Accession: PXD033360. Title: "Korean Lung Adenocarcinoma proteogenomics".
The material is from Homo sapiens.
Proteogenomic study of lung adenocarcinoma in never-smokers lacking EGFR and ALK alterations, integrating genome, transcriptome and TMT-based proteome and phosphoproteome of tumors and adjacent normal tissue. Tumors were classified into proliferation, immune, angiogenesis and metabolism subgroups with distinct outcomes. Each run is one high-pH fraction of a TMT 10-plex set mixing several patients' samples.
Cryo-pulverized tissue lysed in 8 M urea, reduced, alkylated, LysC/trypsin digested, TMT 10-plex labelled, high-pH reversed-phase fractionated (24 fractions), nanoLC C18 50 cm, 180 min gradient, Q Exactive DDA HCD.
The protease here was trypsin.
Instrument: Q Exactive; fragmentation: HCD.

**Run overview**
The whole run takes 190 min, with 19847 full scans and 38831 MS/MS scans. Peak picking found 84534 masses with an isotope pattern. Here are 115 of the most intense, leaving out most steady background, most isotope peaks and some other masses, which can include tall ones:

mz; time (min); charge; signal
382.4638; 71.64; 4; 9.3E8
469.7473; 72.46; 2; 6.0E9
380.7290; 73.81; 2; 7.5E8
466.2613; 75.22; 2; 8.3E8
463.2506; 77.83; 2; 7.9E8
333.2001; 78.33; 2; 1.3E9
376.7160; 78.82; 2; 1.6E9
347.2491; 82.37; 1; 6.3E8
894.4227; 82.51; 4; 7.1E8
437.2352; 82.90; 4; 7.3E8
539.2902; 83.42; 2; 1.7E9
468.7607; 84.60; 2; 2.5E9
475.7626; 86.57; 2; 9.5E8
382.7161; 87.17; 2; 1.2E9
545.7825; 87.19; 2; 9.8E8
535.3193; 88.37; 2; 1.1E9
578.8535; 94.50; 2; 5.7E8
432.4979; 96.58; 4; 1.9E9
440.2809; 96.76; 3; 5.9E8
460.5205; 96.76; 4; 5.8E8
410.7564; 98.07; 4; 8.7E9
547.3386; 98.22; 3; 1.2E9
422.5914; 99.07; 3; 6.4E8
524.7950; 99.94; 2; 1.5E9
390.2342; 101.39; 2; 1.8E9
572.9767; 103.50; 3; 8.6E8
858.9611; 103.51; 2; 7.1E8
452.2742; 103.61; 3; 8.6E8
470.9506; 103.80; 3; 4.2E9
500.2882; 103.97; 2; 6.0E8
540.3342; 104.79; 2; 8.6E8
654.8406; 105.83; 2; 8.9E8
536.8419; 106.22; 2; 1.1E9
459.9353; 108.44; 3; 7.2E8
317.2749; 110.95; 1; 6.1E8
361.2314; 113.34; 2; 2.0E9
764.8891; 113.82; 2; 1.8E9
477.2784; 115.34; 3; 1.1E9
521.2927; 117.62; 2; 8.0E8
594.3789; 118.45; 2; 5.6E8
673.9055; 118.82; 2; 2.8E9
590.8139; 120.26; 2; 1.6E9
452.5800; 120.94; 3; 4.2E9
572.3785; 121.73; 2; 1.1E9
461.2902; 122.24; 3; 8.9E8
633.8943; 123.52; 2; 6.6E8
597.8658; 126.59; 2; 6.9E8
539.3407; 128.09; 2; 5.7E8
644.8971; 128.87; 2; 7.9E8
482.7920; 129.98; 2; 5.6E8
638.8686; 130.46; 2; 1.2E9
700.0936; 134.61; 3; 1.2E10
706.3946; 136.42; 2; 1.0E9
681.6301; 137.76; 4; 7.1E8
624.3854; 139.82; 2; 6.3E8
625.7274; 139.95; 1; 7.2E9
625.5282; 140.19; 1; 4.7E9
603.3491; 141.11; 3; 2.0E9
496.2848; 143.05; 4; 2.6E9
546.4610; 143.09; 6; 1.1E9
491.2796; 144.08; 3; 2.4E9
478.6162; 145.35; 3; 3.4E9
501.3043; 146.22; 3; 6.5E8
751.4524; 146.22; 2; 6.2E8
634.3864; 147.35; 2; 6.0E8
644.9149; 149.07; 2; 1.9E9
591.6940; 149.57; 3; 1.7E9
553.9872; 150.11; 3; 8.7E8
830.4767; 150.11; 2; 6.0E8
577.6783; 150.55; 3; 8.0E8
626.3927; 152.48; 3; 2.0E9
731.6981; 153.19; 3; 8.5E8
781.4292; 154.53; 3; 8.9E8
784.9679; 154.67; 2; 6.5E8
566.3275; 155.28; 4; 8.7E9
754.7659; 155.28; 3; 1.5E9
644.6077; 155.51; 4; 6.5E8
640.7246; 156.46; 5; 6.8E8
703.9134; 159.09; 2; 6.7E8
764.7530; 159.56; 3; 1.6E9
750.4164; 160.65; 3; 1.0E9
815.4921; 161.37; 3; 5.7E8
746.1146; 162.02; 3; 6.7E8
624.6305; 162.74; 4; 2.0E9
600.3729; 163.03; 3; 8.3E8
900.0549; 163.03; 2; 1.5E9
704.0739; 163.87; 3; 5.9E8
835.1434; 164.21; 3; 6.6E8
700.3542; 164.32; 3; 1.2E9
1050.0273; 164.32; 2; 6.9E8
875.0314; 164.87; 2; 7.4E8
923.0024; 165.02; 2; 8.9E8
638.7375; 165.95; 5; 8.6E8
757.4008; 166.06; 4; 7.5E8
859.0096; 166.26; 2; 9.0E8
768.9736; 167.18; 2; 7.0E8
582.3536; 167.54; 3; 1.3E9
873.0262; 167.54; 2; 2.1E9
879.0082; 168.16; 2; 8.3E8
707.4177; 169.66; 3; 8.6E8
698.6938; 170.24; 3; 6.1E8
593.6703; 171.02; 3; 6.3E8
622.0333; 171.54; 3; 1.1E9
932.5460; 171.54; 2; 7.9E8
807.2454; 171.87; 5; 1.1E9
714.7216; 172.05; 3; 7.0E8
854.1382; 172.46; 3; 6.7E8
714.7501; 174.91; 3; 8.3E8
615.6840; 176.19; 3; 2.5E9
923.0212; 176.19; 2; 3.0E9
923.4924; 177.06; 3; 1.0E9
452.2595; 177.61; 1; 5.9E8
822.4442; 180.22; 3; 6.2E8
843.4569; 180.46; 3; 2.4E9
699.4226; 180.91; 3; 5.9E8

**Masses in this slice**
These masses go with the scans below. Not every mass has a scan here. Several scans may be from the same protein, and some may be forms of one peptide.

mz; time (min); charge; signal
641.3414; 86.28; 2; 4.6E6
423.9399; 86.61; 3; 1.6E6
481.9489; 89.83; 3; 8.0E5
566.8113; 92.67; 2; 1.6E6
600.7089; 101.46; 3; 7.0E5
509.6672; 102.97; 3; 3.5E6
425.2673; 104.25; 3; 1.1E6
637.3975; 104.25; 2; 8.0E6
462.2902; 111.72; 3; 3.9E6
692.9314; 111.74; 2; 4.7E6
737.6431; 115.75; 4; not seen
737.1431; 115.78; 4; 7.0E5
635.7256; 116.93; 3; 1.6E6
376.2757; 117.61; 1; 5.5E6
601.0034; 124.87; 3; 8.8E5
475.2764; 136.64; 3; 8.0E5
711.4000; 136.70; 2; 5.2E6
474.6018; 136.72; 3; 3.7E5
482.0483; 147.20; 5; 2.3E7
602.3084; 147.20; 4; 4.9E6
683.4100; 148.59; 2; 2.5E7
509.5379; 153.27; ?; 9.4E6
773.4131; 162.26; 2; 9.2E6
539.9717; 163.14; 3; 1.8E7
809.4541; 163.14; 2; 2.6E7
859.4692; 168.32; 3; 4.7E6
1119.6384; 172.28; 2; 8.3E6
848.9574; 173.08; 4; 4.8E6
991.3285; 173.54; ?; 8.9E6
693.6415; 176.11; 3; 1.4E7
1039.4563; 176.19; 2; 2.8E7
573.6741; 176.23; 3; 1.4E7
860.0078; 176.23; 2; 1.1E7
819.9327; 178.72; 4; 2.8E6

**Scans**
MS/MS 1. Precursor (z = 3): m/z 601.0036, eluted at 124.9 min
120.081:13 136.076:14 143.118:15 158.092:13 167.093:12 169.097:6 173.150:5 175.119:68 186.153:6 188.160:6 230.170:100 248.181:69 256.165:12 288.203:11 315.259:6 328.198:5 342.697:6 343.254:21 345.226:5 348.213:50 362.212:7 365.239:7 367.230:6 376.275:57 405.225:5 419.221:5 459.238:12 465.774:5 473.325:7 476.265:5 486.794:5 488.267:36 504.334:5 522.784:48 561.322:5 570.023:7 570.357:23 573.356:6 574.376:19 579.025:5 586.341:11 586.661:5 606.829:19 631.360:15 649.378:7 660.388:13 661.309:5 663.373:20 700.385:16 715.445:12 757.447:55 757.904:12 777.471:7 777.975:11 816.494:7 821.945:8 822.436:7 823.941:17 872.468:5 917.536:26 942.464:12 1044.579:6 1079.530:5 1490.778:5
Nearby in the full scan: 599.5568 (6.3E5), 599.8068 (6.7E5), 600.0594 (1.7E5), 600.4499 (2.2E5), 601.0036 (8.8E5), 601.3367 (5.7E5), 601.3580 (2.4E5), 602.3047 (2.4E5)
Ions assigned: 175.119 is y(1), 288.203 is y(2), 345.226 is y(3), 476.265 is y(4), 660.388 is y(6), 757.447 is y(7), 872.468 is y(8), 488.267 is b(3), 522.784 is b(8)²⁺, 606.829 is b(10)²⁺, 663.373 is b(11)²⁺, 158.092 is y(1)-NH3, 328.198 is y(3)-NH3, 459.238 is y(4)-NH3, 230.170 is tag ion
Top candidate: (tmt)-SGNITARDPAIMGLR
Posterior probability: 99%

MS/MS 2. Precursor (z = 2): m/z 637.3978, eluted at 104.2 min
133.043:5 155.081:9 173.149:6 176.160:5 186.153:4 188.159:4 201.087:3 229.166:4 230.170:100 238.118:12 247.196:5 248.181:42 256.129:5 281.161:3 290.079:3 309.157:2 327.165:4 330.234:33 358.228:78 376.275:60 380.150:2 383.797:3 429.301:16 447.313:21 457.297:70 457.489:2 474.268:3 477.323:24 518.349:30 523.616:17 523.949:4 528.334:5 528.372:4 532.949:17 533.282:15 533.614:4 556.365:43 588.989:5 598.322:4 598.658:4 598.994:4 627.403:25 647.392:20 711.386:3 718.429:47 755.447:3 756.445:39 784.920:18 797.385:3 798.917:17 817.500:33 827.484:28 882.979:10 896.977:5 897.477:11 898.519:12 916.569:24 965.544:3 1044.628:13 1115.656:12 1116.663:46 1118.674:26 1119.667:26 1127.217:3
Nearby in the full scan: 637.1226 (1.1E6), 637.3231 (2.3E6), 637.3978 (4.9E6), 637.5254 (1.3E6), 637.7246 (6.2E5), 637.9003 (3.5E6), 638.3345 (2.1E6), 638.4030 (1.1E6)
Ions assigned: 376.275 is y(1), 447.313 is y(2), 518.349 is y(3), 647.392 is y(4), 718.429 is y(5), 817.500 is y(6), 916.569 is y(7), 358.228 is b(1), 457.297 is b(2), 556.365 is b(3), 627.403 is b(4), 756.445 is b(5), 827.484 is b(6), 898.519 is b(7), 330.234 is a(1), 429.301 is a(2), 528.372 is a(3), 201.087 is int(AE), 230.170 is tag ion
Top candidate: (tmt)-QVVAEAAK(tmt)
Posterior probability: 99%

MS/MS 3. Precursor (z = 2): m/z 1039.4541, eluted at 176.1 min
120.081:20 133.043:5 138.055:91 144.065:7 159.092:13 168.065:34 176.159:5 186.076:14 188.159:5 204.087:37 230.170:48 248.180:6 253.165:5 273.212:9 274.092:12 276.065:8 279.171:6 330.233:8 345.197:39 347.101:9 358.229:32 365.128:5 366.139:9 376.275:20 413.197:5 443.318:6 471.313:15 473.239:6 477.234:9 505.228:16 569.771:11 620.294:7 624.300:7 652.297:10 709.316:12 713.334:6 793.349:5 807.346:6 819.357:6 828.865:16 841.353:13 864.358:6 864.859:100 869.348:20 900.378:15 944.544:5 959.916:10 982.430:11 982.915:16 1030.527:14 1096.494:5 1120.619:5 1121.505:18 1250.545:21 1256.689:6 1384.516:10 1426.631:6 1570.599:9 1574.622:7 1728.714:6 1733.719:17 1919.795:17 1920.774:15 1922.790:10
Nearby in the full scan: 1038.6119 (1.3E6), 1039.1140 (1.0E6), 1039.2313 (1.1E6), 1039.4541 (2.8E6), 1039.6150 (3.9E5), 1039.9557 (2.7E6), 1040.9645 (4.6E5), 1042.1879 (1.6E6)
Ions assigned: 279.171 is y(2), 1096.494 is y(8), 1426.631 is y(11), 1733.719 is y(13), 345.197 is b(1), 505.228 is b(2), 652.297 is b(3), 709.316 is b(4), 869.348 is b(5), 982.430 is b(6), 569.771 is b(7)²⁺, 807.346 is b(10)²⁺, 1728.714 is b(11), 864.859 is b(11)²⁺, 900.378 is b(12)²⁺, 1121.505 is b(7)-NH3, 1250.545 is b(8)-NH3, 477.234 is a(2), 624.300 is a(3), 841.353 is a(5), 347.101 is int(C(cam)DA), 365.128 is int(C(cam)FG), 120.081 is immonium F, 133.043 is immonium C(cam), 159.092 is immonium W, 230.170 is tag ion
Top candidate: (tmt)-DC(cam)FGC(cam)LREWC(cam)DAFL
Posterior probability: 90%

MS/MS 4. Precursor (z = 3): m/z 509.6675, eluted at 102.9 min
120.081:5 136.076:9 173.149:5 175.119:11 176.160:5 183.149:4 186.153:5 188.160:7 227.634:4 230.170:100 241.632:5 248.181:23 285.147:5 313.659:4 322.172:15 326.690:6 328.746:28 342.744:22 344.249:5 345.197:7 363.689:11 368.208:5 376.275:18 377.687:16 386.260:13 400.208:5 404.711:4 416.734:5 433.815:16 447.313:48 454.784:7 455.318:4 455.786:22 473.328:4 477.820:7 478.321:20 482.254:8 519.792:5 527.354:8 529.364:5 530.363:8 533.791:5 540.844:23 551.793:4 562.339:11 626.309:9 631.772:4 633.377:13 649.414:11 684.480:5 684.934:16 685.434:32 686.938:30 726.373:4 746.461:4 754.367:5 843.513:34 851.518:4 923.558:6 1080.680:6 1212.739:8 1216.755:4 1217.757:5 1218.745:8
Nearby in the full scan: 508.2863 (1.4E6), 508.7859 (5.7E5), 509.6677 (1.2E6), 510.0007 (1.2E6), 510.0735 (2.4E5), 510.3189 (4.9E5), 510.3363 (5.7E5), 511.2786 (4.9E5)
Ions assigned: 376.275 is y(1), 447.313 is y(2), 562.339 is y(3), 633.377 is y(4), 746.461 is y(5), 843.513 is y(6), 684.480 is b(2), 342.744 is b(2)²⁺, 1080.680 is b(6), 540.844 is b(6)²⁺, 230.170 is tag ion
Top candidate: (tmt)-PK(tmt)PIADAK(tmt)
Posterior probability: 99%

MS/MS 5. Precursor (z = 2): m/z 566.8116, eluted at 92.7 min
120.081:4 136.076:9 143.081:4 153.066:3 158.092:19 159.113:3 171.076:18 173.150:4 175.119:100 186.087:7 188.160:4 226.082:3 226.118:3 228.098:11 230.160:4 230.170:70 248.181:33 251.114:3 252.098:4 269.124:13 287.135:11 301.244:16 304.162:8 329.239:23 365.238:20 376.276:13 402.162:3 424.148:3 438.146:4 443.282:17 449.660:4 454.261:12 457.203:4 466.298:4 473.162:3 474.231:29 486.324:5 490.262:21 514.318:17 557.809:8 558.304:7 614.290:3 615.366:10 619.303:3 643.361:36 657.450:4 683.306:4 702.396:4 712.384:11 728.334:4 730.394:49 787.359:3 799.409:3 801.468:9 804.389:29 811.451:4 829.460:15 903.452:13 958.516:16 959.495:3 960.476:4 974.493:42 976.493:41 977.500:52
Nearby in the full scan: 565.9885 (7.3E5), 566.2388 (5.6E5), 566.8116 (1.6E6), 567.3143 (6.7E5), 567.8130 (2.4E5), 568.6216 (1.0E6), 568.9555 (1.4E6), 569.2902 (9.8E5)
Ions assigned: 175.119 is y(1), 304.162 is y(2), 490.262 is y(4), 619.303 is y(5), 804.389 is y(7), 329.239 is b(1), 443.282 is b(2), 514.318 is b(3), 643.361 is b(4), 730.394 is b(5), 829.460 is b(6), 158.092 is y(1)-NH3, 287.135 is y(2)-NH3, 787.359 is y(7)-NH3, 712.384 is b(5)-H2O, 811.451 is b(6)-H2O, 301.244 is a(1), 486.324 is a(3), 615.366 is a(4), 702.396 is a(5), 801.468 is a(6), 557.809 is prec-H2O²⁺, 558.304 is prec-NH3²⁺, 186.087 is int(NA), 402.162 is int(NAES), 230.170 is tag ion
Top candidate: (tmt)-VNAESVER
Posterior probability: 99%

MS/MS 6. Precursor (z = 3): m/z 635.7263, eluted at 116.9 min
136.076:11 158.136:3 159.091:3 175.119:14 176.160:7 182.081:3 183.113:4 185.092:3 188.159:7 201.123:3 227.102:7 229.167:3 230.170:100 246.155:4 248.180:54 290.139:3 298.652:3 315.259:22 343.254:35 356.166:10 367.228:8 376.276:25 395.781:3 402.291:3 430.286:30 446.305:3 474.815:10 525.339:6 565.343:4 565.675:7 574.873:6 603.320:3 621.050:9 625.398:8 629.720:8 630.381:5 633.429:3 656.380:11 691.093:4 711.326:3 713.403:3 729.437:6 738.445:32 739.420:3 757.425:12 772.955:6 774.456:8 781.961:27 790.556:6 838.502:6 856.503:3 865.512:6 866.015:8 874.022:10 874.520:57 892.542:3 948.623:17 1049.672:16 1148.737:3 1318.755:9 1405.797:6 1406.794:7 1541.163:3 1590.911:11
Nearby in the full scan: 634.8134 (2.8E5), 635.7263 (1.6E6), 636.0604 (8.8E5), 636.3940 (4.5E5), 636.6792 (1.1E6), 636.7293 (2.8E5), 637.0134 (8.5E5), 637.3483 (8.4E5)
Ions assigned: 376.276 is y(1), 790.556 is y(3), 395.781 is y(3)²⁺, 446.305 is y(4)²⁺, 948.623 is y(5), 474.815 is y(5)²⁺, 1049.672 is y(6), 525.339 is y(6)²⁺, 1148.737 is y(7), 574.873 is y(7)²⁺, 625.398 is y(8)²⁺, 738.445 is y(10)²⁺, 781.961 is y(11)²⁺, 343.254 is b(1), 430.286 is b(2), 656.380 is b(4), 757.425 is b(5), 856.503 is b(6), 729.437 is y(10)-H2O²⁺, 772.955 is y(11)-H2O²⁺, 739.420 is b(5)-H2O, 315.259 is a(1), 402.291 is a(2), 629.720 is prec-H2O³⁺, 183.113 is int(TV-H2O), 185.092 is int(SP), 201.123 is int(TV), 227.102 is int(PE), 230.170 is tag ion
Top candidate: (tmt)-ISPETVTGTGK(tmt)K(tmt)
Posterior probability: 99%

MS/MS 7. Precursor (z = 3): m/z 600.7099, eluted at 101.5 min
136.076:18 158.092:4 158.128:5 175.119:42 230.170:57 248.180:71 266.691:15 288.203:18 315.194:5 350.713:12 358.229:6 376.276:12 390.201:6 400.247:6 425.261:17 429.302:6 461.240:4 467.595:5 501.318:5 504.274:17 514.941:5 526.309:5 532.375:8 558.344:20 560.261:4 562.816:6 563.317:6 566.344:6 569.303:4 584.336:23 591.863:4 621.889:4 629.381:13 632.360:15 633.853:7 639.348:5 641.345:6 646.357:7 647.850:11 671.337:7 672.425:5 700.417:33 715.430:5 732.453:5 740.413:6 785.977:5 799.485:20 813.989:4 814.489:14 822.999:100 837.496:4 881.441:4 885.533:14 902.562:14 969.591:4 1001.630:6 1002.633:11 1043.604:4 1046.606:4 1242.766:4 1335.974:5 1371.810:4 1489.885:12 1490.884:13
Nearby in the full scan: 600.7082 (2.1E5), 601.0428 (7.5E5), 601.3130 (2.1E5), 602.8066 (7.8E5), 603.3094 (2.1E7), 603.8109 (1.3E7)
Ions assigned: 175.119 is y(1), 532.375 is y(2), 266.691 is y(2)²⁺, 732.453 is y(4), 902.562 is y(6), 1001.630 is y(7), 501.318 is y(7)²⁺, 1242.766 is y(10), 621.889 is y(10)²⁺, 1371.810 is y(11), 429.302 is b(2), 558.344 is b(3), 629.381 is b(4), 315.194 is b(4)²⁺, 700.417 is b(5), 350.713 is b(5)²⁺, 799.485 is b(6), 400.247 is b(6)²⁺, 969.591 is b(8), 158.092 is y(1)-NH3, 715.430 is y(4)-NH3, 814.489 is y(5)-NH3, 885.533 is y(6)-NH3, 672.425 is a(5), 230.170 is tag ion
Top candidate: (tmt)-KAEAAVVAVAEK(tmt)R
Posterior probability: 75%
Runners-up: K(tmt)AEAAVVAVAEK(tmt)R (confidence 20%)
Positional isomers that this scan does not fully resolve.

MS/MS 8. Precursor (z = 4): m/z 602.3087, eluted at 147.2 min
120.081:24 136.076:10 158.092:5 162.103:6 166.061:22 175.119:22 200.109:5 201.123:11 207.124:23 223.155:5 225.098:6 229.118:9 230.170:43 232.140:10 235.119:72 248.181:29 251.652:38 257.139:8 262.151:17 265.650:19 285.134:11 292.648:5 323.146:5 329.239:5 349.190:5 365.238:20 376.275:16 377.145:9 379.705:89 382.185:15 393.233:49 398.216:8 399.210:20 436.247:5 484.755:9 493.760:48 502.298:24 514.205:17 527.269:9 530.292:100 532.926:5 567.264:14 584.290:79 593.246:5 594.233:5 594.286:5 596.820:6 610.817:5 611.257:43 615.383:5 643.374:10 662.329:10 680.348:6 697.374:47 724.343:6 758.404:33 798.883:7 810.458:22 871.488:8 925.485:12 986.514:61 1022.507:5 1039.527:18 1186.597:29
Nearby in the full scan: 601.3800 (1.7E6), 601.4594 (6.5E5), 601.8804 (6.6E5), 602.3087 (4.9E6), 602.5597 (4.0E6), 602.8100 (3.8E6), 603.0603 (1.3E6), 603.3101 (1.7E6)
Ions assigned: 175.119 is y(1), 262.151 is y(2), 399.210 is y(3), 200.109 is y(3)²⁺, 527.269 is y(4), 584.290 is y(5), 292.648 is y(5)²⁺, 697.374 is y(6), 349.190 is y(6)²⁺, 810.458 is y(7), 925.485 is y(8), 1039.527 is y(9), 1186.597 is y(10), 662.329 is y(11)²⁺, 393.233 is b(1), 530.292 is b(2), 265.650 is b(2)²⁺, 643.374 is b(3), 758.404 is b(4), 379.705 is b(4)²⁺, 871.488 is b(5), 436.247 is b(5)²⁺, 986.514 is b(6), 493.760 is b(6)²⁺, 610.817 is b(8)²⁺, 798.883 is b(11)²⁺, 532.926 is b(11)³⁺, 158.092 is y(1)-NH3, 382.185 is y(3)-NH3, 567.264 is y(5)-NH3, 680.348 is y(6)-NH3, 1022.507 is y(9)-NH3, 484.755 is b(6)-H2O²⁺, 365.238 is a(1), 502.298 is a(2), 615.383 is a(3), 201.123 is int(ID-CO), 207.124 is int(PH-CO), 225.098 is int(HS), 229.118 is int(ID), 235.119 is int(PH), 257.139 is int(HF-CO), 285.134 is int(HF), 323.146 is int(GQH), 377.145 is int(FND), 514.205 is int(HFND), 611.257 is int(PHFND), 724.343 is int(PHFNDI), 120.081 is immonium F, 136.076 is immonium Y, 230.170 is tag ion
Top candidate: (tmt)-YHIDLDPHFNDILGQHSR
Posterior probability: 99%

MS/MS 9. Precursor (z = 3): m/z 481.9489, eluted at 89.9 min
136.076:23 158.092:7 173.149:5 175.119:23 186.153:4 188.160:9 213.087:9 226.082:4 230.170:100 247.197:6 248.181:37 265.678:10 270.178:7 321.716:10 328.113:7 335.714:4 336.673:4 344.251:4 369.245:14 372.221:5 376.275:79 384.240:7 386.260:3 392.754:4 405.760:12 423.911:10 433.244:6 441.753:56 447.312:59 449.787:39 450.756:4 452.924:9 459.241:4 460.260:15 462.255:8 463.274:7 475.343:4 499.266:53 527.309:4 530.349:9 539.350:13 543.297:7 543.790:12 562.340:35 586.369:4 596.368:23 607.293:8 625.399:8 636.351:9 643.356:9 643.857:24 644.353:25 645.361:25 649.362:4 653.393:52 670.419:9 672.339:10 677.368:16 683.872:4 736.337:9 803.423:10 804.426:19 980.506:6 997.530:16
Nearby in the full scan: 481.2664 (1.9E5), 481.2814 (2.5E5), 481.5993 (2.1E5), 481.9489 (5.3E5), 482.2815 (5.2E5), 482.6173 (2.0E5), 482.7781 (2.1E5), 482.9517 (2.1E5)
Ions assigned: 376.275 is y(1), 447.312 is y(2), 562.340 is y(3), 677.368 is y(4), 670.419 is b(5), 335.714 is b(5)²⁺, 384.240 is b(6)²⁺, 441.753 is b(7)²⁺, 997.530 is b(8), 499.266 is b(8)²⁺, 539.350 is b(3)-NH3, 270.178 is b(3)-NH3²⁺, 596.368 is b(4)-NH3, 653.393 is b(5)-NH3, 433.244 is b(7)-NH3²⁺, 980.506 is b(8)-NH3, 213.087 is int(PD), 328.113 is int(PDD), 230.170 is tag ion
Top candidate: (tmt)-RLGGGPDDAK(tmt)
Posterior probability: 99%

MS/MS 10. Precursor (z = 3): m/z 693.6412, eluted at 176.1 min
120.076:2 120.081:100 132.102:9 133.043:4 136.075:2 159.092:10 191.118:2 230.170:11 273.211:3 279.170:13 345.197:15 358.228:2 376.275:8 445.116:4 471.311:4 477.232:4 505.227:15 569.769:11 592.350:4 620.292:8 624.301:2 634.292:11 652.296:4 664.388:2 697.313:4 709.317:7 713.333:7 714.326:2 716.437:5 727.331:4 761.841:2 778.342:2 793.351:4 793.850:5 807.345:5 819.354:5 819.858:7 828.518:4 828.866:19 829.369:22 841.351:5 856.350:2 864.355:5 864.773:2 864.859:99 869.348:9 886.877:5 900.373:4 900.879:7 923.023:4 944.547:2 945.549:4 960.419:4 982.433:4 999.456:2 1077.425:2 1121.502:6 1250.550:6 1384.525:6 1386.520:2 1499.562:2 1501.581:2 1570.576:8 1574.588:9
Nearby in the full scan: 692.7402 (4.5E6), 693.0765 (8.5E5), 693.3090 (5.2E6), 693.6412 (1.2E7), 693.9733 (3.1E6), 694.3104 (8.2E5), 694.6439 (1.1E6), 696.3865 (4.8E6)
Ions assigned: 132.102 is y(1), 279.170 is y(2), 345.197 is b(1), 505.227 is b(2), 652.296 is b(3), 709.317 is b(4), 869.348 is b(5), 982.433 is b(6), 569.769 is b(7)²⁺, 634.292 is b(8)²⁺, 727.331 is b(9)²⁺, 807.345 is b(10)²⁺, 864.859 is b(11)²⁺, 900.373 is b(12)²⁺, 778.342 is y(12)-H2O²⁺, 1121.502 is b(7)-NH3, 1250.550 is b(8)-NH3, 856.350 is b(11)-NH3²⁺, 477.232 is a(2), 624.301 is a(3), 841.351 is a(5), 120.081 is immonium F, 133.043 is immonium C(cam), 159.092 is immonium W, 230.170 is tag ion, 900.879 is b(12)²⁺ iso1
Top candidate: (tmt)-DC(cam)FGC(cam)LREWC(cam)DAFL with an M+1 precursor
Posterior probability: 99%

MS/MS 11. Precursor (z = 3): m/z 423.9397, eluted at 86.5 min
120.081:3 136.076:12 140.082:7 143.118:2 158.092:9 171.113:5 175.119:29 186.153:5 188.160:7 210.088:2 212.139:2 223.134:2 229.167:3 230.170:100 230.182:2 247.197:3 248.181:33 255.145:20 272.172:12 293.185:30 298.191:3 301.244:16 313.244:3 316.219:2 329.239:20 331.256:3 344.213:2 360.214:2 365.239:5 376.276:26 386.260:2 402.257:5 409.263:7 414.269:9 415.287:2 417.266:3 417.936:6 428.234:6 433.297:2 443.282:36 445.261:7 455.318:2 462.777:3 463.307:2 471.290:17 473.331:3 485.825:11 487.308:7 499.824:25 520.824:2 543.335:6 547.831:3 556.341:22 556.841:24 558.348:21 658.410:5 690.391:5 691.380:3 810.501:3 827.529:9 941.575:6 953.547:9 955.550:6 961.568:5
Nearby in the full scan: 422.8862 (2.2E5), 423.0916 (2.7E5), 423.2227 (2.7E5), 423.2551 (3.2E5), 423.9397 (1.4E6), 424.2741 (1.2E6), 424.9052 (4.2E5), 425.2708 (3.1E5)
Ions assigned: 175.119 is y(1), 272.172 is y(2), 827.529 is y(5), 414.269 is y(5)²⁺, 941.575 is y(6), 471.290 is y(6)²⁺, 329.239 is b(1), 443.282 is b(2), 499.824 is b(5)²⁺, 158.092 is y(1)-NH3, 255.145 is y(2)-NH3, 810.501 is y(5)-NH3, 462.777 is y(6)-NH3²⁺, 301.244 is a(1), 415.287 is a(2), 417.936 is prec-H2O³⁺, 230.170 is tag ion
Top candidate: (tmt)-VNPTK(tmt)PR
Posterior probability: 85%

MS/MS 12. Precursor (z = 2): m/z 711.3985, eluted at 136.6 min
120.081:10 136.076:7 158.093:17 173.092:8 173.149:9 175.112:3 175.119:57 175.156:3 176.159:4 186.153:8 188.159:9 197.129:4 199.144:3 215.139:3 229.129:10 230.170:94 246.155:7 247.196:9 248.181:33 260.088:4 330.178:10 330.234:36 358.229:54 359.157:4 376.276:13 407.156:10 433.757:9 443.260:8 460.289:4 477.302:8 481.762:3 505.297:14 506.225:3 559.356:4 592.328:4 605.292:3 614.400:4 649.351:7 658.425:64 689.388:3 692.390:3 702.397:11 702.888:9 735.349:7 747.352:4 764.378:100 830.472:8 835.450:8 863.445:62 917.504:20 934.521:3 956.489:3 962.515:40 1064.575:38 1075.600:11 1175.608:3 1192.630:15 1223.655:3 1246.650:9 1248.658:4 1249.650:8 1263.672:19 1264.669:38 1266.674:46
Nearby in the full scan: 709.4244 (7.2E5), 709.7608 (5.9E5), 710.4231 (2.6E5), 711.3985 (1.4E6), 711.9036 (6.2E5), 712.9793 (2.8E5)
Ions assigned: 175.119 is y(1), 246.155 is y(2), 460.289 is y(4), 559.356 is y(5), 658.425 is y(6), 830.472 is y(8), 917.504 is y(9), 1064.575 is y(10), 358.229 is b(1), 505.297 is b(2), 592.328 is b(3), 649.351 is b(4), 764.378 is b(5), 863.445 is b(6), 962.515 is b(7), 1075.600 is b(8), 158.093 is y(1)-NH3, 229.129 is y(2)-NH3, 330.178 is y(3)-NH3, 443.260 is y(4)-NH3, 747.352 is b(5)-NH3, 330.234 is a(1), 477.302 is a(2), 835.450 is a(6), 934.521 is a(7), 702.397 is prec-H2O²⁺, 702.888 is prec-NH3²⁺, 173.092 is int(TA), 197.129 is int(LT-H2O), 199.144 is int(VV), 215.139 is int(LT), 260.088 is int(SGD), 359.157 is int(SGDV), 407.156 is int(FSGD), 120.081 is immonium F, 230.170 is tag ion
Top candidate: (tmt)-QFSGDVVLTAR
Posterior probability: 99%

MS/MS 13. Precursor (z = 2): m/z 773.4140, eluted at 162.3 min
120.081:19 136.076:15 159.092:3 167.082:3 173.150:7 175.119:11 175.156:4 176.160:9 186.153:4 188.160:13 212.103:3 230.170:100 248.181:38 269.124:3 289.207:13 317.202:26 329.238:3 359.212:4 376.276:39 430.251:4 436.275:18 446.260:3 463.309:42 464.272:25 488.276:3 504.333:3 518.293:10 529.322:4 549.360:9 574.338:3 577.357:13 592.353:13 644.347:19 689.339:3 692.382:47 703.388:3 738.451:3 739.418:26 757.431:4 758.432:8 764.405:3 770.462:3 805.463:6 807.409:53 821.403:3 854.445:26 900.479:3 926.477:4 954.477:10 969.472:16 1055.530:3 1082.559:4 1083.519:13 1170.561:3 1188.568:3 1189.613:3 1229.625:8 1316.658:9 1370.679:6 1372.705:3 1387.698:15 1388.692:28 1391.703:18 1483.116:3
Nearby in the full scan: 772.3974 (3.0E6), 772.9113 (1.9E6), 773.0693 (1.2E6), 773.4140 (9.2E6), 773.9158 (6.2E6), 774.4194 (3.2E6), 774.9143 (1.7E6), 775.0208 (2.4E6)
Ions assigned: 376.276 is y(1), 463.309 is y(2), 592.353 is y(3), 739.418 is y(4), 854.445 is y(5), 969.472 is y(6), 1082.559 is y(7), 1229.625 is y(8), 317.202 is b(1), 464.272 is b(2), 577.357 is b(3), 692.382 is b(4), 807.409 is b(5), 954.477 is b(6), 1083.519 is b(7), 1170.561 is b(8), 574.338 is y(3)-H2O, 446.260 is b(2)-H2O, 289.207 is a(1), 436.275 is a(2), 549.360 is a(3), 926.477 is a(6), 1055.530 is a(7), 764.405 is prec-H2O²⁺, 120.081 is immonium F, 230.170 is tag ion
Top candidate: (tmt)-SFLDDFESK(tmt)
Posterior probability: 99%

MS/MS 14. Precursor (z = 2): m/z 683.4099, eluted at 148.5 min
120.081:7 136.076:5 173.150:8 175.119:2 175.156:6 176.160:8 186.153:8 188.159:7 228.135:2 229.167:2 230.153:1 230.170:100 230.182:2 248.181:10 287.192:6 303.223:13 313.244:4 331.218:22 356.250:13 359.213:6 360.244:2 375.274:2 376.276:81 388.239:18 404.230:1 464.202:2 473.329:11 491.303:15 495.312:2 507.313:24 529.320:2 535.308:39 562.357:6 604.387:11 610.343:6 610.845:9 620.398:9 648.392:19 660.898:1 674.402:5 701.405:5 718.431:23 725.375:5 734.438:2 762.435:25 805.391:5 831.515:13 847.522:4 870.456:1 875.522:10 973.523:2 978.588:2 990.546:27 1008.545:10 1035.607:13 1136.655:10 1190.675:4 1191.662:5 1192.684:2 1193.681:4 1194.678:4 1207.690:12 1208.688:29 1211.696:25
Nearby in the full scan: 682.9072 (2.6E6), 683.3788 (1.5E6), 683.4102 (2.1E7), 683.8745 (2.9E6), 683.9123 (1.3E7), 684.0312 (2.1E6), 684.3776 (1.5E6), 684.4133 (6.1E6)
Ions assigned: 376.276 is y(1), 491.303 is y(2), 604.387 is y(3), 718.431 is y(4), 831.515 is y(5), 978.588 is y(6), 1035.607 is y(7), 331.218 is b(1), 388.239 is b(2), 535.308 is b(3), 648.392 is b(4), 762.435 is b(5), 875.522 is b(6), 990.546 is b(7), 701.405 is y(4)-NH3, 973.523 is b(7)-NH3, 303.223 is a(1), 360.244 is a(2), 507.313 is a(3), 620.398 is a(4), 734.438 is a(5), 847.522 is a(6), 674.402 is prec-H2O²⁺, 228.135 is int(IN), 120.081 is immonium F, 230.170 is tag ion
Top candidate: (tmt)-TGFINLDK(tmt)
Posterior probability: 99%

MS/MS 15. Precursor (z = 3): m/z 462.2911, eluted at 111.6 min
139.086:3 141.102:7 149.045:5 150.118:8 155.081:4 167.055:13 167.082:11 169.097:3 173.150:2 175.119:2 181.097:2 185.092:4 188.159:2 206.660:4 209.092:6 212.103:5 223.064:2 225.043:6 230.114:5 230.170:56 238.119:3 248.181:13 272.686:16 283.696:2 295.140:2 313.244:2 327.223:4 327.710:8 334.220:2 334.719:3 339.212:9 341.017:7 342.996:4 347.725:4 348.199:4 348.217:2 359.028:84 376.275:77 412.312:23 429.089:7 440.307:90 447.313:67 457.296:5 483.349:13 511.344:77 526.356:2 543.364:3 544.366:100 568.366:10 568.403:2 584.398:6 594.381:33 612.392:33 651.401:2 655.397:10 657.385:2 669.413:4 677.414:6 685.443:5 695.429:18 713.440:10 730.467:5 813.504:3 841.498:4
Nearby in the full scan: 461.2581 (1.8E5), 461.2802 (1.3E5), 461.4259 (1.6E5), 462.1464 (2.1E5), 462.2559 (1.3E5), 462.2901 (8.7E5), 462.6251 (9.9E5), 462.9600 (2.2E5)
Ions assigned: 376.275 is y(1), 447.313 is y(2), 544.366 is y(3), 272.686 is y(3)²⁺, 327.223 is b(1), 440.307 is b(2), 511.344 is b(3), 612.392 is b(4), 713.440 is b(5), 841.498 is b(6), 526.356 is y(3)-H2O, 655.397 is y(4)-NH3, 594.381 is b(4)-H2O, 695.429 is b(5)-H2O, 412.312 is a(2), 483.349 is a(3), 584.398 is a(4), 685.443 is a(5), 813.504 is a(6), 141.102 is int(PA-CO), 169.097 is int(PA), 212.103 is int(TQ-H2O), 230.114 is int(TQ), 230.170 is tag ion
Top candidate: (tmt)-PLATTQPAK(tmt)
Posterior probability: 99%

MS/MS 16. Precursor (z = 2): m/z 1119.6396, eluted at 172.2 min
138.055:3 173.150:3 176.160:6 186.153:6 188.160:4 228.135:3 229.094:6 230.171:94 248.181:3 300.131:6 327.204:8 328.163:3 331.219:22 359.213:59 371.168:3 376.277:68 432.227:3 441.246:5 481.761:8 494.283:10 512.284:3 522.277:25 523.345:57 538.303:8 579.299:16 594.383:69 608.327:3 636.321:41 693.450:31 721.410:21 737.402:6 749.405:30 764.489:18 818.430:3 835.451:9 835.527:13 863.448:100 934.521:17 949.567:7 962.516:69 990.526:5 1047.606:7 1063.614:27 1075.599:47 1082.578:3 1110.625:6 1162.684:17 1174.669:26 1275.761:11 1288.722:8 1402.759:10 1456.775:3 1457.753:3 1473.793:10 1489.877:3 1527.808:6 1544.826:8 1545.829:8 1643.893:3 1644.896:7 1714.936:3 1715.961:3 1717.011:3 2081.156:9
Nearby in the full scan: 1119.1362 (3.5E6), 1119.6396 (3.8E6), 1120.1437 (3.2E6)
Ions assigned: 376.277 is y(1), 523.345 is y(2), 594.383 is y(3), 693.450 is y(4), 764.489 is y(5), 835.527 is y(6), 949.567 is y(7), 1063.614 is y(8), 1162.684 is y(9), 1275.761 is y(10), 359.213 is b(1), 522.277 is b(2), 579.299 is b(3), 636.321 is b(4), 749.405 is b(5), 863.448 is b(6), 962.516 is b(7), 1075.599 is b(8), 1174.669 is b(9), 1288.722 is b(10), 1402.759 is b(11), 1473.793 is b(12), 1544.826 is b(13), 1643.893 is b(14), 1714.936 is b(15), 1456.775 is b(12)-NH3, 1527.808 is b(13)-NH3, 331.219 is a(1), 494.283 is a(2), 608.327 is a(4), 721.410 is a(5), 835.451 is a(6), 934.521 is a(7), 1047.606 is a(8), 1110.625 is prec-NH3²⁺, 228.135 is int(LN), 229.094 is int(NN), 300.131 is int(NNA), 327.204 is int(LNV), 328.163 is int(VNN), 371.168 is int(NNAA), 441.246 is int(LVNN), 230.171 is tag ion, 1545.829 is b(13) iso1, 1644.896 is b(14) iso1
Top candidate: (tmt)-EYGGLNVLVNNAAVAFK(tmt) with an M+1 precursor
Posterior probability: 99%

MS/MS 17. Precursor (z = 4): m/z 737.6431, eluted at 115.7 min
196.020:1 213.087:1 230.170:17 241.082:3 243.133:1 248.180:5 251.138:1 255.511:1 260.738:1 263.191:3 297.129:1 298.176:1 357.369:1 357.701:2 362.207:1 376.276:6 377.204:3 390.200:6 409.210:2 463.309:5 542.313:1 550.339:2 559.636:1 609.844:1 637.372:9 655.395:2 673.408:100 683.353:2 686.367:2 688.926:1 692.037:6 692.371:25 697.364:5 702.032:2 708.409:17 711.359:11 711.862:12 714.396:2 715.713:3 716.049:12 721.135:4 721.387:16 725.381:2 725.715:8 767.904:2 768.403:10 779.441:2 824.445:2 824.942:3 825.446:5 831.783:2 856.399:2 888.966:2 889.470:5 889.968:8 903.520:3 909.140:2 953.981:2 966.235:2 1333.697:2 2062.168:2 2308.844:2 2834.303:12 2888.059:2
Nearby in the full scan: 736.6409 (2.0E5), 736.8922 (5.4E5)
Ions assigned: 376.276 is y(1), 463.309 is y(2), 550.339 is y(3), 637.372 is y(4), 708.409 is y(5), 779.441 is y(6), 390.200 is b(1), 714.396 is b(4), 357.701 is b(4)²⁺, 711.359 is b(12)²⁺, 767.904 is b(13)²⁺, 824.445 is b(14)²⁺, 888.966 is b(15)²⁺, 889.470 is y(15)-H2O²⁺, 697.364 is b(4)-NH3, 362.207 is a(1), 230.170 is tag ion, 711.862 is b(12)²⁺ iso1, 768.403 is b(13)²⁺ iso1, 824.942 is b(14)²⁺ iso1, 825.446 is b(14)²⁺ iso2, 889.968 is y(15)-H2O²⁺ iso1
Top candidate: (tmt)-C(cam)PARPPPSGSQGLLEEM(ox)LAASSSK(tmt) with an M+3 precursor
Posterior probability: 98%

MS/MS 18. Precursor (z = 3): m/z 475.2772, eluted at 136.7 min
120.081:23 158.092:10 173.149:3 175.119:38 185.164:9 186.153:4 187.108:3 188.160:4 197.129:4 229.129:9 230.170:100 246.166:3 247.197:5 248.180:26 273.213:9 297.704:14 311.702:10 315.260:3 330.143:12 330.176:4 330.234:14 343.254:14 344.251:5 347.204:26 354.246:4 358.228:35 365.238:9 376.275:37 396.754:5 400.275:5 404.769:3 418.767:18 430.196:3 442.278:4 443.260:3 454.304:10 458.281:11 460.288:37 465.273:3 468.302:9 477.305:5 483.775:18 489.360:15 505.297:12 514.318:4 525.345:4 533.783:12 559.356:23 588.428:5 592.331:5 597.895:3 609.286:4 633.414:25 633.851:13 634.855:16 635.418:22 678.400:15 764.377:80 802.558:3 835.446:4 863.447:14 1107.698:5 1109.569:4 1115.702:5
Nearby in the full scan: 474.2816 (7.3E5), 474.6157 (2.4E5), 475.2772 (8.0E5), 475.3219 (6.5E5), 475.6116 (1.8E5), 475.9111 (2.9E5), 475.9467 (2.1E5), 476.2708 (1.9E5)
Ions assigned: 175.119 is y(1), 347.204 is y(3), 460.288 is y(4), 559.356 is y(5), 358.228 is b(1), 505.297 is b(2), 592.331 is b(3), 764.377 is b(5), 863.447 is b(6), 158.092 is y(1)-NH3, 229.129 is y(2)-NH3, 330.176 is y(3)-NH3, 442.278 is y(4)-H2O, 443.260 is y(4)-NH3, 330.234 is a(1), 477.305 is a(2), 835.446 is a(6), 120.081 is immonium F, 230.170 is tag ion
Top candidate: (tmt)-QFSGDVVLTAR with an M+2 precursor
Posterior probability: 90%

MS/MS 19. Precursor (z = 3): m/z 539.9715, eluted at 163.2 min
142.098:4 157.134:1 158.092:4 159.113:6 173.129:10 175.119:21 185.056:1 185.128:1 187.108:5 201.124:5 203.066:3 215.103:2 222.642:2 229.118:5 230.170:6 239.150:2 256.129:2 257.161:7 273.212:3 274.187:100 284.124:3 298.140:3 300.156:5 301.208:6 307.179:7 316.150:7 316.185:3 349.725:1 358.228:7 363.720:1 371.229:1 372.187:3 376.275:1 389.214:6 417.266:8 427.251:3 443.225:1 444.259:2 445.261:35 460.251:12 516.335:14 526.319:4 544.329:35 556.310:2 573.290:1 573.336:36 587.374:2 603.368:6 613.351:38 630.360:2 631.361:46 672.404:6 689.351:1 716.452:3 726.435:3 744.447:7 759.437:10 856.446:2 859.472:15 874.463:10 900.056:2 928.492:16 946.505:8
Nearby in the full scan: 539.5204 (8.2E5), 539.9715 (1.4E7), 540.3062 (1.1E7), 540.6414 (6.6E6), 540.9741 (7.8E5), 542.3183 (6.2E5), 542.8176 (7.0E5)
Ions assigned: 175.119 is y(1), 274.187 is y(2), 389.214 is y(3), 460.251 is y(4), 573.336 is y(5), 672.404 is y(6), 759.437 is y(7), 874.463 is y(8), 301.208 is b(1), 358.228 is b(2), 445.261 is b(3), 544.329 is b(4), 631.361 is b(5), 744.447 is b(6), 859.472 is b(7), 946.505 is b(8), 158.092 is y(1)-NH3, 257.161 is y(2)-NH3, 372.187 is y(3)-NH3, 443.225 is y(4)-NH3, 556.310 is y(5)-NH3, 856.446 is y(8)-H2O, 427.251 is b(3)-H2O, 526.319 is b(4)-H2O, 613.351 is b(5)-H2O, 726.435 is b(6)-H2O, 928.492 is b(8)-H2O, 273.212 is a(1), 417.266 is a(3), 516.335 is a(4), 603.368 is a(5), 716.452 is a(6), 157.134 is int(LA-CO), 159.113 is int(SV-CO), 173.129 is int(SL-CO), 185.056 is int(DS-H2O), 185.128 is int(LA), 187.108 is int(SV), 201.124 is int(SL), 203.066 is int(DS), 215.103 is int(DV), 229.118 is int(LD), 298.140 is int(SLD-H2O), 300.156 is int(LAD), 316.150 is int(SLD), 371.229 is int(SVLA), 230.170 is tag ion
Top candidate: (tmt)-AGSVSLDSVLADVR
Posterior probability: 99%

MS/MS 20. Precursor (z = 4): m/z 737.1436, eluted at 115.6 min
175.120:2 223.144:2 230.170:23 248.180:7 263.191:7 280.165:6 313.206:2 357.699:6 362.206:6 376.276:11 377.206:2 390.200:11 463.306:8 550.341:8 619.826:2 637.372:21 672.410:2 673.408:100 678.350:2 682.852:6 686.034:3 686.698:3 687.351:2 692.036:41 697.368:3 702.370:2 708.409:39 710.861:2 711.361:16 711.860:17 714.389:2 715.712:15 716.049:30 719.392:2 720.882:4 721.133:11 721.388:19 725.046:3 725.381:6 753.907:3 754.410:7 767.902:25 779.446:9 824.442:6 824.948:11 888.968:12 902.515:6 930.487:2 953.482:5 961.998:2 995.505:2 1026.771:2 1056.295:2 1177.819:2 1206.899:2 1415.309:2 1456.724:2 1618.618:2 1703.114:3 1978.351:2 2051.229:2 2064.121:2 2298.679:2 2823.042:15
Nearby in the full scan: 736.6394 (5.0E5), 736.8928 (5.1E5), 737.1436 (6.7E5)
Ions assigned: 376.276 is y(1), 463.306 is y(2), 550.341 is y(3), 637.372 is y(4), 708.409 is y(5), 779.446 is y(6), 390.200 is b(1), 714.389 is b(4), 357.699 is b(4)²⁺, 682.852 is b(11)²⁺, 711.361 is b(12)²⁺, 767.902 is b(13)²⁺, 824.442 is b(14)²⁺, 888.968 is b(15)²⁺, 953.482 is b(16)²⁺, 753.907 is y(12)-NH3²⁺, 697.368 is b(4)-NH3, 362.206 is a(1), 720.882 is prec-CH4SO⁴⁺, 230.170 is tag ion, 711.860 is b(12)²⁺ iso1, 721.133 is prec-CH4SO⁴⁺ iso1, 721.388 is prec-CH4SO⁴⁺ iso2, 754.410 is y(12)-NH3²⁺ iso1, 824.948 is b(14)²⁺ iso1
Top candidate: (tmt)-C(cam)PARPPPSGSQGLLEEM(ox)LAASSSK(tmt) with an M+1 precursor
Posterior probability: 90%

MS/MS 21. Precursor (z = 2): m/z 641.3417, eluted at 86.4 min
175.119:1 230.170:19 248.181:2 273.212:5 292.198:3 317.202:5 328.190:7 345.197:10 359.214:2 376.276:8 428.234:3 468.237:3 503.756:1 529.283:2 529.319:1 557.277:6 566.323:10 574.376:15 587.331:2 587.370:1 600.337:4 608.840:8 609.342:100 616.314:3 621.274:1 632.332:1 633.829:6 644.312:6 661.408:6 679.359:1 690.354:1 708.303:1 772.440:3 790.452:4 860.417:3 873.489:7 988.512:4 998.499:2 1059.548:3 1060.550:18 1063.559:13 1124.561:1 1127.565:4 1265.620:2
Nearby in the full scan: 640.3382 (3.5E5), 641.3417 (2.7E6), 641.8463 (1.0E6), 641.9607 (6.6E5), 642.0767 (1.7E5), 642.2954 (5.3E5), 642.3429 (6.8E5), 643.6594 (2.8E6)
Ions assigned: 376.276 is y(1), 574.376 is y(3), 661.408 is y(4), 790.452 is y(5), 345.197 is b(1), 621.274 is b(3), 708.303 is b(4), 772.440 is y(5)-H2O, 873.489 is y(6)-CH4SO, 428.234 is b(2)-CH4SO, 557.277 is b(3)-CH4SO, 644.312 is b(4)-CH4SO, 317.202 is a(1), 609.342 is prec-CH4SO²⁺, 632.332 is prec-H2O²⁺, 230.170 is tag ion
Top candidate: (tmt)-DM(ox)ESPTK(tmt)
Posterior probability: 99%

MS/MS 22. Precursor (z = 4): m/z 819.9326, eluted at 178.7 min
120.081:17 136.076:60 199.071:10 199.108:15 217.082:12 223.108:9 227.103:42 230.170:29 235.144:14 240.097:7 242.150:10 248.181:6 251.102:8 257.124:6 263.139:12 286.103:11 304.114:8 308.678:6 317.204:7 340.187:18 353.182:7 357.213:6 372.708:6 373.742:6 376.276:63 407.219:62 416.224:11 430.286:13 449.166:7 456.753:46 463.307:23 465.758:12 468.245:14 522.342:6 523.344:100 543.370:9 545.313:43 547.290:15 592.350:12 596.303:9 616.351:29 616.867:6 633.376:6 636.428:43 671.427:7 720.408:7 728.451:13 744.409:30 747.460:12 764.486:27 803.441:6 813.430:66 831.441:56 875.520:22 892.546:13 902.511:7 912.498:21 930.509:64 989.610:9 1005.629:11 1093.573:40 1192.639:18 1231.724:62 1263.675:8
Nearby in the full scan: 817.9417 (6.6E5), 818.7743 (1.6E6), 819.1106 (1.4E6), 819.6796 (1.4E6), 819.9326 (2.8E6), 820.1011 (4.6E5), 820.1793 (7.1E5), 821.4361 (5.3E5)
Ions assigned: 376.276 is y(1), 523.344 is y(2), 636.428 is y(3), 764.486 is y(4), 892.546 is y(5), 1005.629 is y(6), 1231.724 is y(8), 317.204 is b(1), 430.286 is b(2), 545.313 is b(3), 616.351 is b(4), 744.409 is b(5), 831.441 is b(6), 930.509 is b(7), 1093.573 is b(8), 1192.639 is b(9), 1263.675 is b(10), 747.460 is y(4)-NH3, 875.520 is y(5)-NH3, 813.430 is b(6)-H2O, 912.498 is b(7)-H2O, 803.441 is a(6), 902.511 is a(7), 199.071 is int(TD-H2O), 199.108 is int(PE-CO), 217.082 is int(TD), 223.108 is int(SY-CO), 227.103 is int(PE), 235.144 is int(VY-CO), 242.150 is int(LQ), 251.102 is int(SY), 257.124 is int(QQ), 263.139 is int(VY), 286.103 is int(TDS-H2O), 304.114 is int(TDS), 340.187 is int(PEL), 468.245 is int(PELQ), 596.303 is int(PELQQ), 120.081 is immonium F, 136.076 is immonium Y, 230.170 is tag ion
Top candidate: (tmt)-SLDAQSVYVATDSESYVPELQQLFK(tmt) with an M+1 precursor
Posterior probability: 99%

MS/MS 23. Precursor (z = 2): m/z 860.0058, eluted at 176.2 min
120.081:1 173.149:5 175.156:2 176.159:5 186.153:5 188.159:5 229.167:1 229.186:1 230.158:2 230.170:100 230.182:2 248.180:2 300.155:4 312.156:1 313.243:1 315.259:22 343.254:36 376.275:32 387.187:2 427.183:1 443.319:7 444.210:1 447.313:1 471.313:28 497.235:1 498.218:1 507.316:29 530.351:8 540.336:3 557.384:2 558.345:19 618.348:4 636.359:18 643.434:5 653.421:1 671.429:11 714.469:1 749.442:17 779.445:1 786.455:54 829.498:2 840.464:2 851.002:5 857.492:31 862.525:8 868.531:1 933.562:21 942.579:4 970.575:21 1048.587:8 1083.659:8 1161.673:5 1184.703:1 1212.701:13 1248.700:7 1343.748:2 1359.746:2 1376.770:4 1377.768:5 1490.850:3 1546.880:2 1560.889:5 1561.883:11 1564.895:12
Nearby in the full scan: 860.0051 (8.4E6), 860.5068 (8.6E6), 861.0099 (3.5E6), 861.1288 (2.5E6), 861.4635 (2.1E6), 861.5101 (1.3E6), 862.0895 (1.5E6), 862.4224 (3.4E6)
Ions assigned: 376.275 is y(1), 507.316 is y(2), 636.359 is y(3), 749.442 is y(4), 862.525 is y(5), 933.562 is y(6), 1048.587 is y(7), 1161.673 is y(8), 1248.700 is y(9), 1376.770 is y(10), 343.254 is b(1), 471.313 is b(2), 558.345 is b(3), 671.429 is b(4), 786.455 is b(5), 857.492 is b(6), 970.575 is b(7), 1083.659 is b(8), 1212.701 is b(9), 1343.748 is b(10), 618.348 is y(3)-H2O, 1359.746 is y(10)-NH3, 540.336 is b(3)-H2O, 653.421 is b(4)-H2O, 840.464 is b(6)-NH3, 315.259 is a(1), 443.319 is a(2), 530.351 is a(3), 643.434 is a(4), 829.498 is a(6), 942.579 is a(7), 1184.703 is a(9), 851.002 is prec-H2O²⁺, 300.155 is int(LDA), 387.187 is int(SLDA), 444.210 is int(QSLD), 230.170 is tag ion, 1377.768 is y(10) iso1
Top candidate: (tmt)-LQSLDALLEMK(tmt)
Posterior probability: 99%

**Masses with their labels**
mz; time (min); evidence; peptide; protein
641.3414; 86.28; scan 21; (tmt)-DM(ox)ESPTK(tmt); MAP4
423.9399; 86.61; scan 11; (tmt)-VNPTK(tmt)PR; SELENOH
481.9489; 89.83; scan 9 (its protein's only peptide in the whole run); (tmt)-RLGGGPDDAK(tmt); AKT3 (rests on one peptide)
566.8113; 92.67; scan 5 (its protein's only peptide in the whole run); (tmt)-VNAESVER; TNFRSF11B (rests on one peptide)
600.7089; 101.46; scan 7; (tmt)-KAEAAVVAVAEK(tmt)R (site uncertain); SELENOH
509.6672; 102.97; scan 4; (tmt)-PK(tmt)PIADAK(tmt); MAP4
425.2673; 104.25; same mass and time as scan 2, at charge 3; (tmt)-QVVAEAAK(tmt); DKC1
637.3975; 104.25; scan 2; (tmt)-QVVAEAAK(tmt); DKC1
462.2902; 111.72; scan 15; (tmt)-PLATTQPAK(tmt); MAP4
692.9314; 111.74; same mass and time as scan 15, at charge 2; (tmt)-PLATTQPAK(tmt); MAP4
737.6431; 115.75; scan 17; (tmt)-C(cam)PARPPPSGSQGLLEEM(ox)LAASSSK(tmt) with an M+3 precursor; TNKS1BP1
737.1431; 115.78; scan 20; (tmt)-C(cam)PARPPPSGSQGLLEEM(ox)LAASSSK(tmt) with an M+1 precursor; TNKS1BP1
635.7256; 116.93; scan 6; (tmt)-ISPETVTGTGK(tmt)K(tmt); MAP4
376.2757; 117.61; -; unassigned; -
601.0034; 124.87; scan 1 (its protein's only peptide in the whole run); (tmt)-SGNITARDPAIMGLR; FERRY3 (rests on one peptide)
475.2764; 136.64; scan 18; (tmt)-QFSGDVVLTAR with an M+2 precursor; CBR3
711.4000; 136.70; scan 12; (tmt)-QFSGDVVLTAR; CBR3
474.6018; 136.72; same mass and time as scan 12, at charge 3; (tmt)-QFSGDVVLTAR; CBR3
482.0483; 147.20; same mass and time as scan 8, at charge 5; (tmt)-YHIDLDPHFNDILGQHSR; CSNK2A2
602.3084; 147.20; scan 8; (tmt)-YHIDLDPHFNDILGQHSR; CSNK2A2
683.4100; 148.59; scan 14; (tmt)-TGFINLDK(tmt); DKC1
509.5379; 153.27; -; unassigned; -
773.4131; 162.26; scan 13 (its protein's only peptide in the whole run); (tmt)-SFLDDFESK(tmt); WIPF2 (rests on one peptide)
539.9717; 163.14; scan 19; (tmt)-AGSVSLDSVLADVR; FMNL1
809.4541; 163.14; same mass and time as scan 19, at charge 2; (tmt)-AGSVSLDSVLADVR; FMNL1
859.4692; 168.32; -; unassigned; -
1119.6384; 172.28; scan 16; (tmt)-EYGGLNVLVNNAAVAFK(tmt) with an M+1 precursor; CBR3
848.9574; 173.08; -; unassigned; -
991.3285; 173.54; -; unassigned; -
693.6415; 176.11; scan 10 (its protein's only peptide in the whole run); (tmt)-DC(cam)FGC(cam)LREWC(cam)DAFL with an M+1 precursor; BANF1 (rests on one peptide)
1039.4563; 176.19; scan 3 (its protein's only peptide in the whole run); (tmt)-DC(cam)FGC(cam)LREWC(cam)DAFL; BANF1 (rests on one peptide)
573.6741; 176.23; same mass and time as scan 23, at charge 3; (tmt)-LQSLDALLEMK(tmt); FMNL1
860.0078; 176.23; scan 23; (tmt)-LQSLDALLEMK(tmt); FMNL1
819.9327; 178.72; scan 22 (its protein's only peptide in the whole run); (tmt)-SLDAQSVYVATDSESYVPELQQLFK(tmt) with an M+1 precursor; POFUT1 (rests on one peptide)

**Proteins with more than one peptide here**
- Scans 2 and 14: 2 peptides of H/ACA ribonucleoprotein complex subunit DKC1 (DKC1, O60832). These scans cover residues 89-96 and 436-443 of its 514 residues.
- Scans 4, 6, 15 and 21: 4 peptides of Microtubule-associated protein 4 (MAP4, P27816). These scans cover residues 277-283, 623-634, 703-711 and 773-780 of its 1152 residues.
- Scans 7 and 11: 2 peptides of Selenoprotein H (SELENOH, Q8IZQ5). These scans cover residues 9-21 and 69-75 of its 122 residues.
- Scans 12, 16 and 18: 2 peptides of Carbonyl reductase [NADPH] 3 (CBR3, O75828). These scans cover residues 28-38 and 80-96 of its 277 residues.
- Scans 19 and 23: 2 peptides of Formin-like protein 1 (FMNL1, O95466). These scans cover residues 861-871 and 907-920 of its 1100 residues.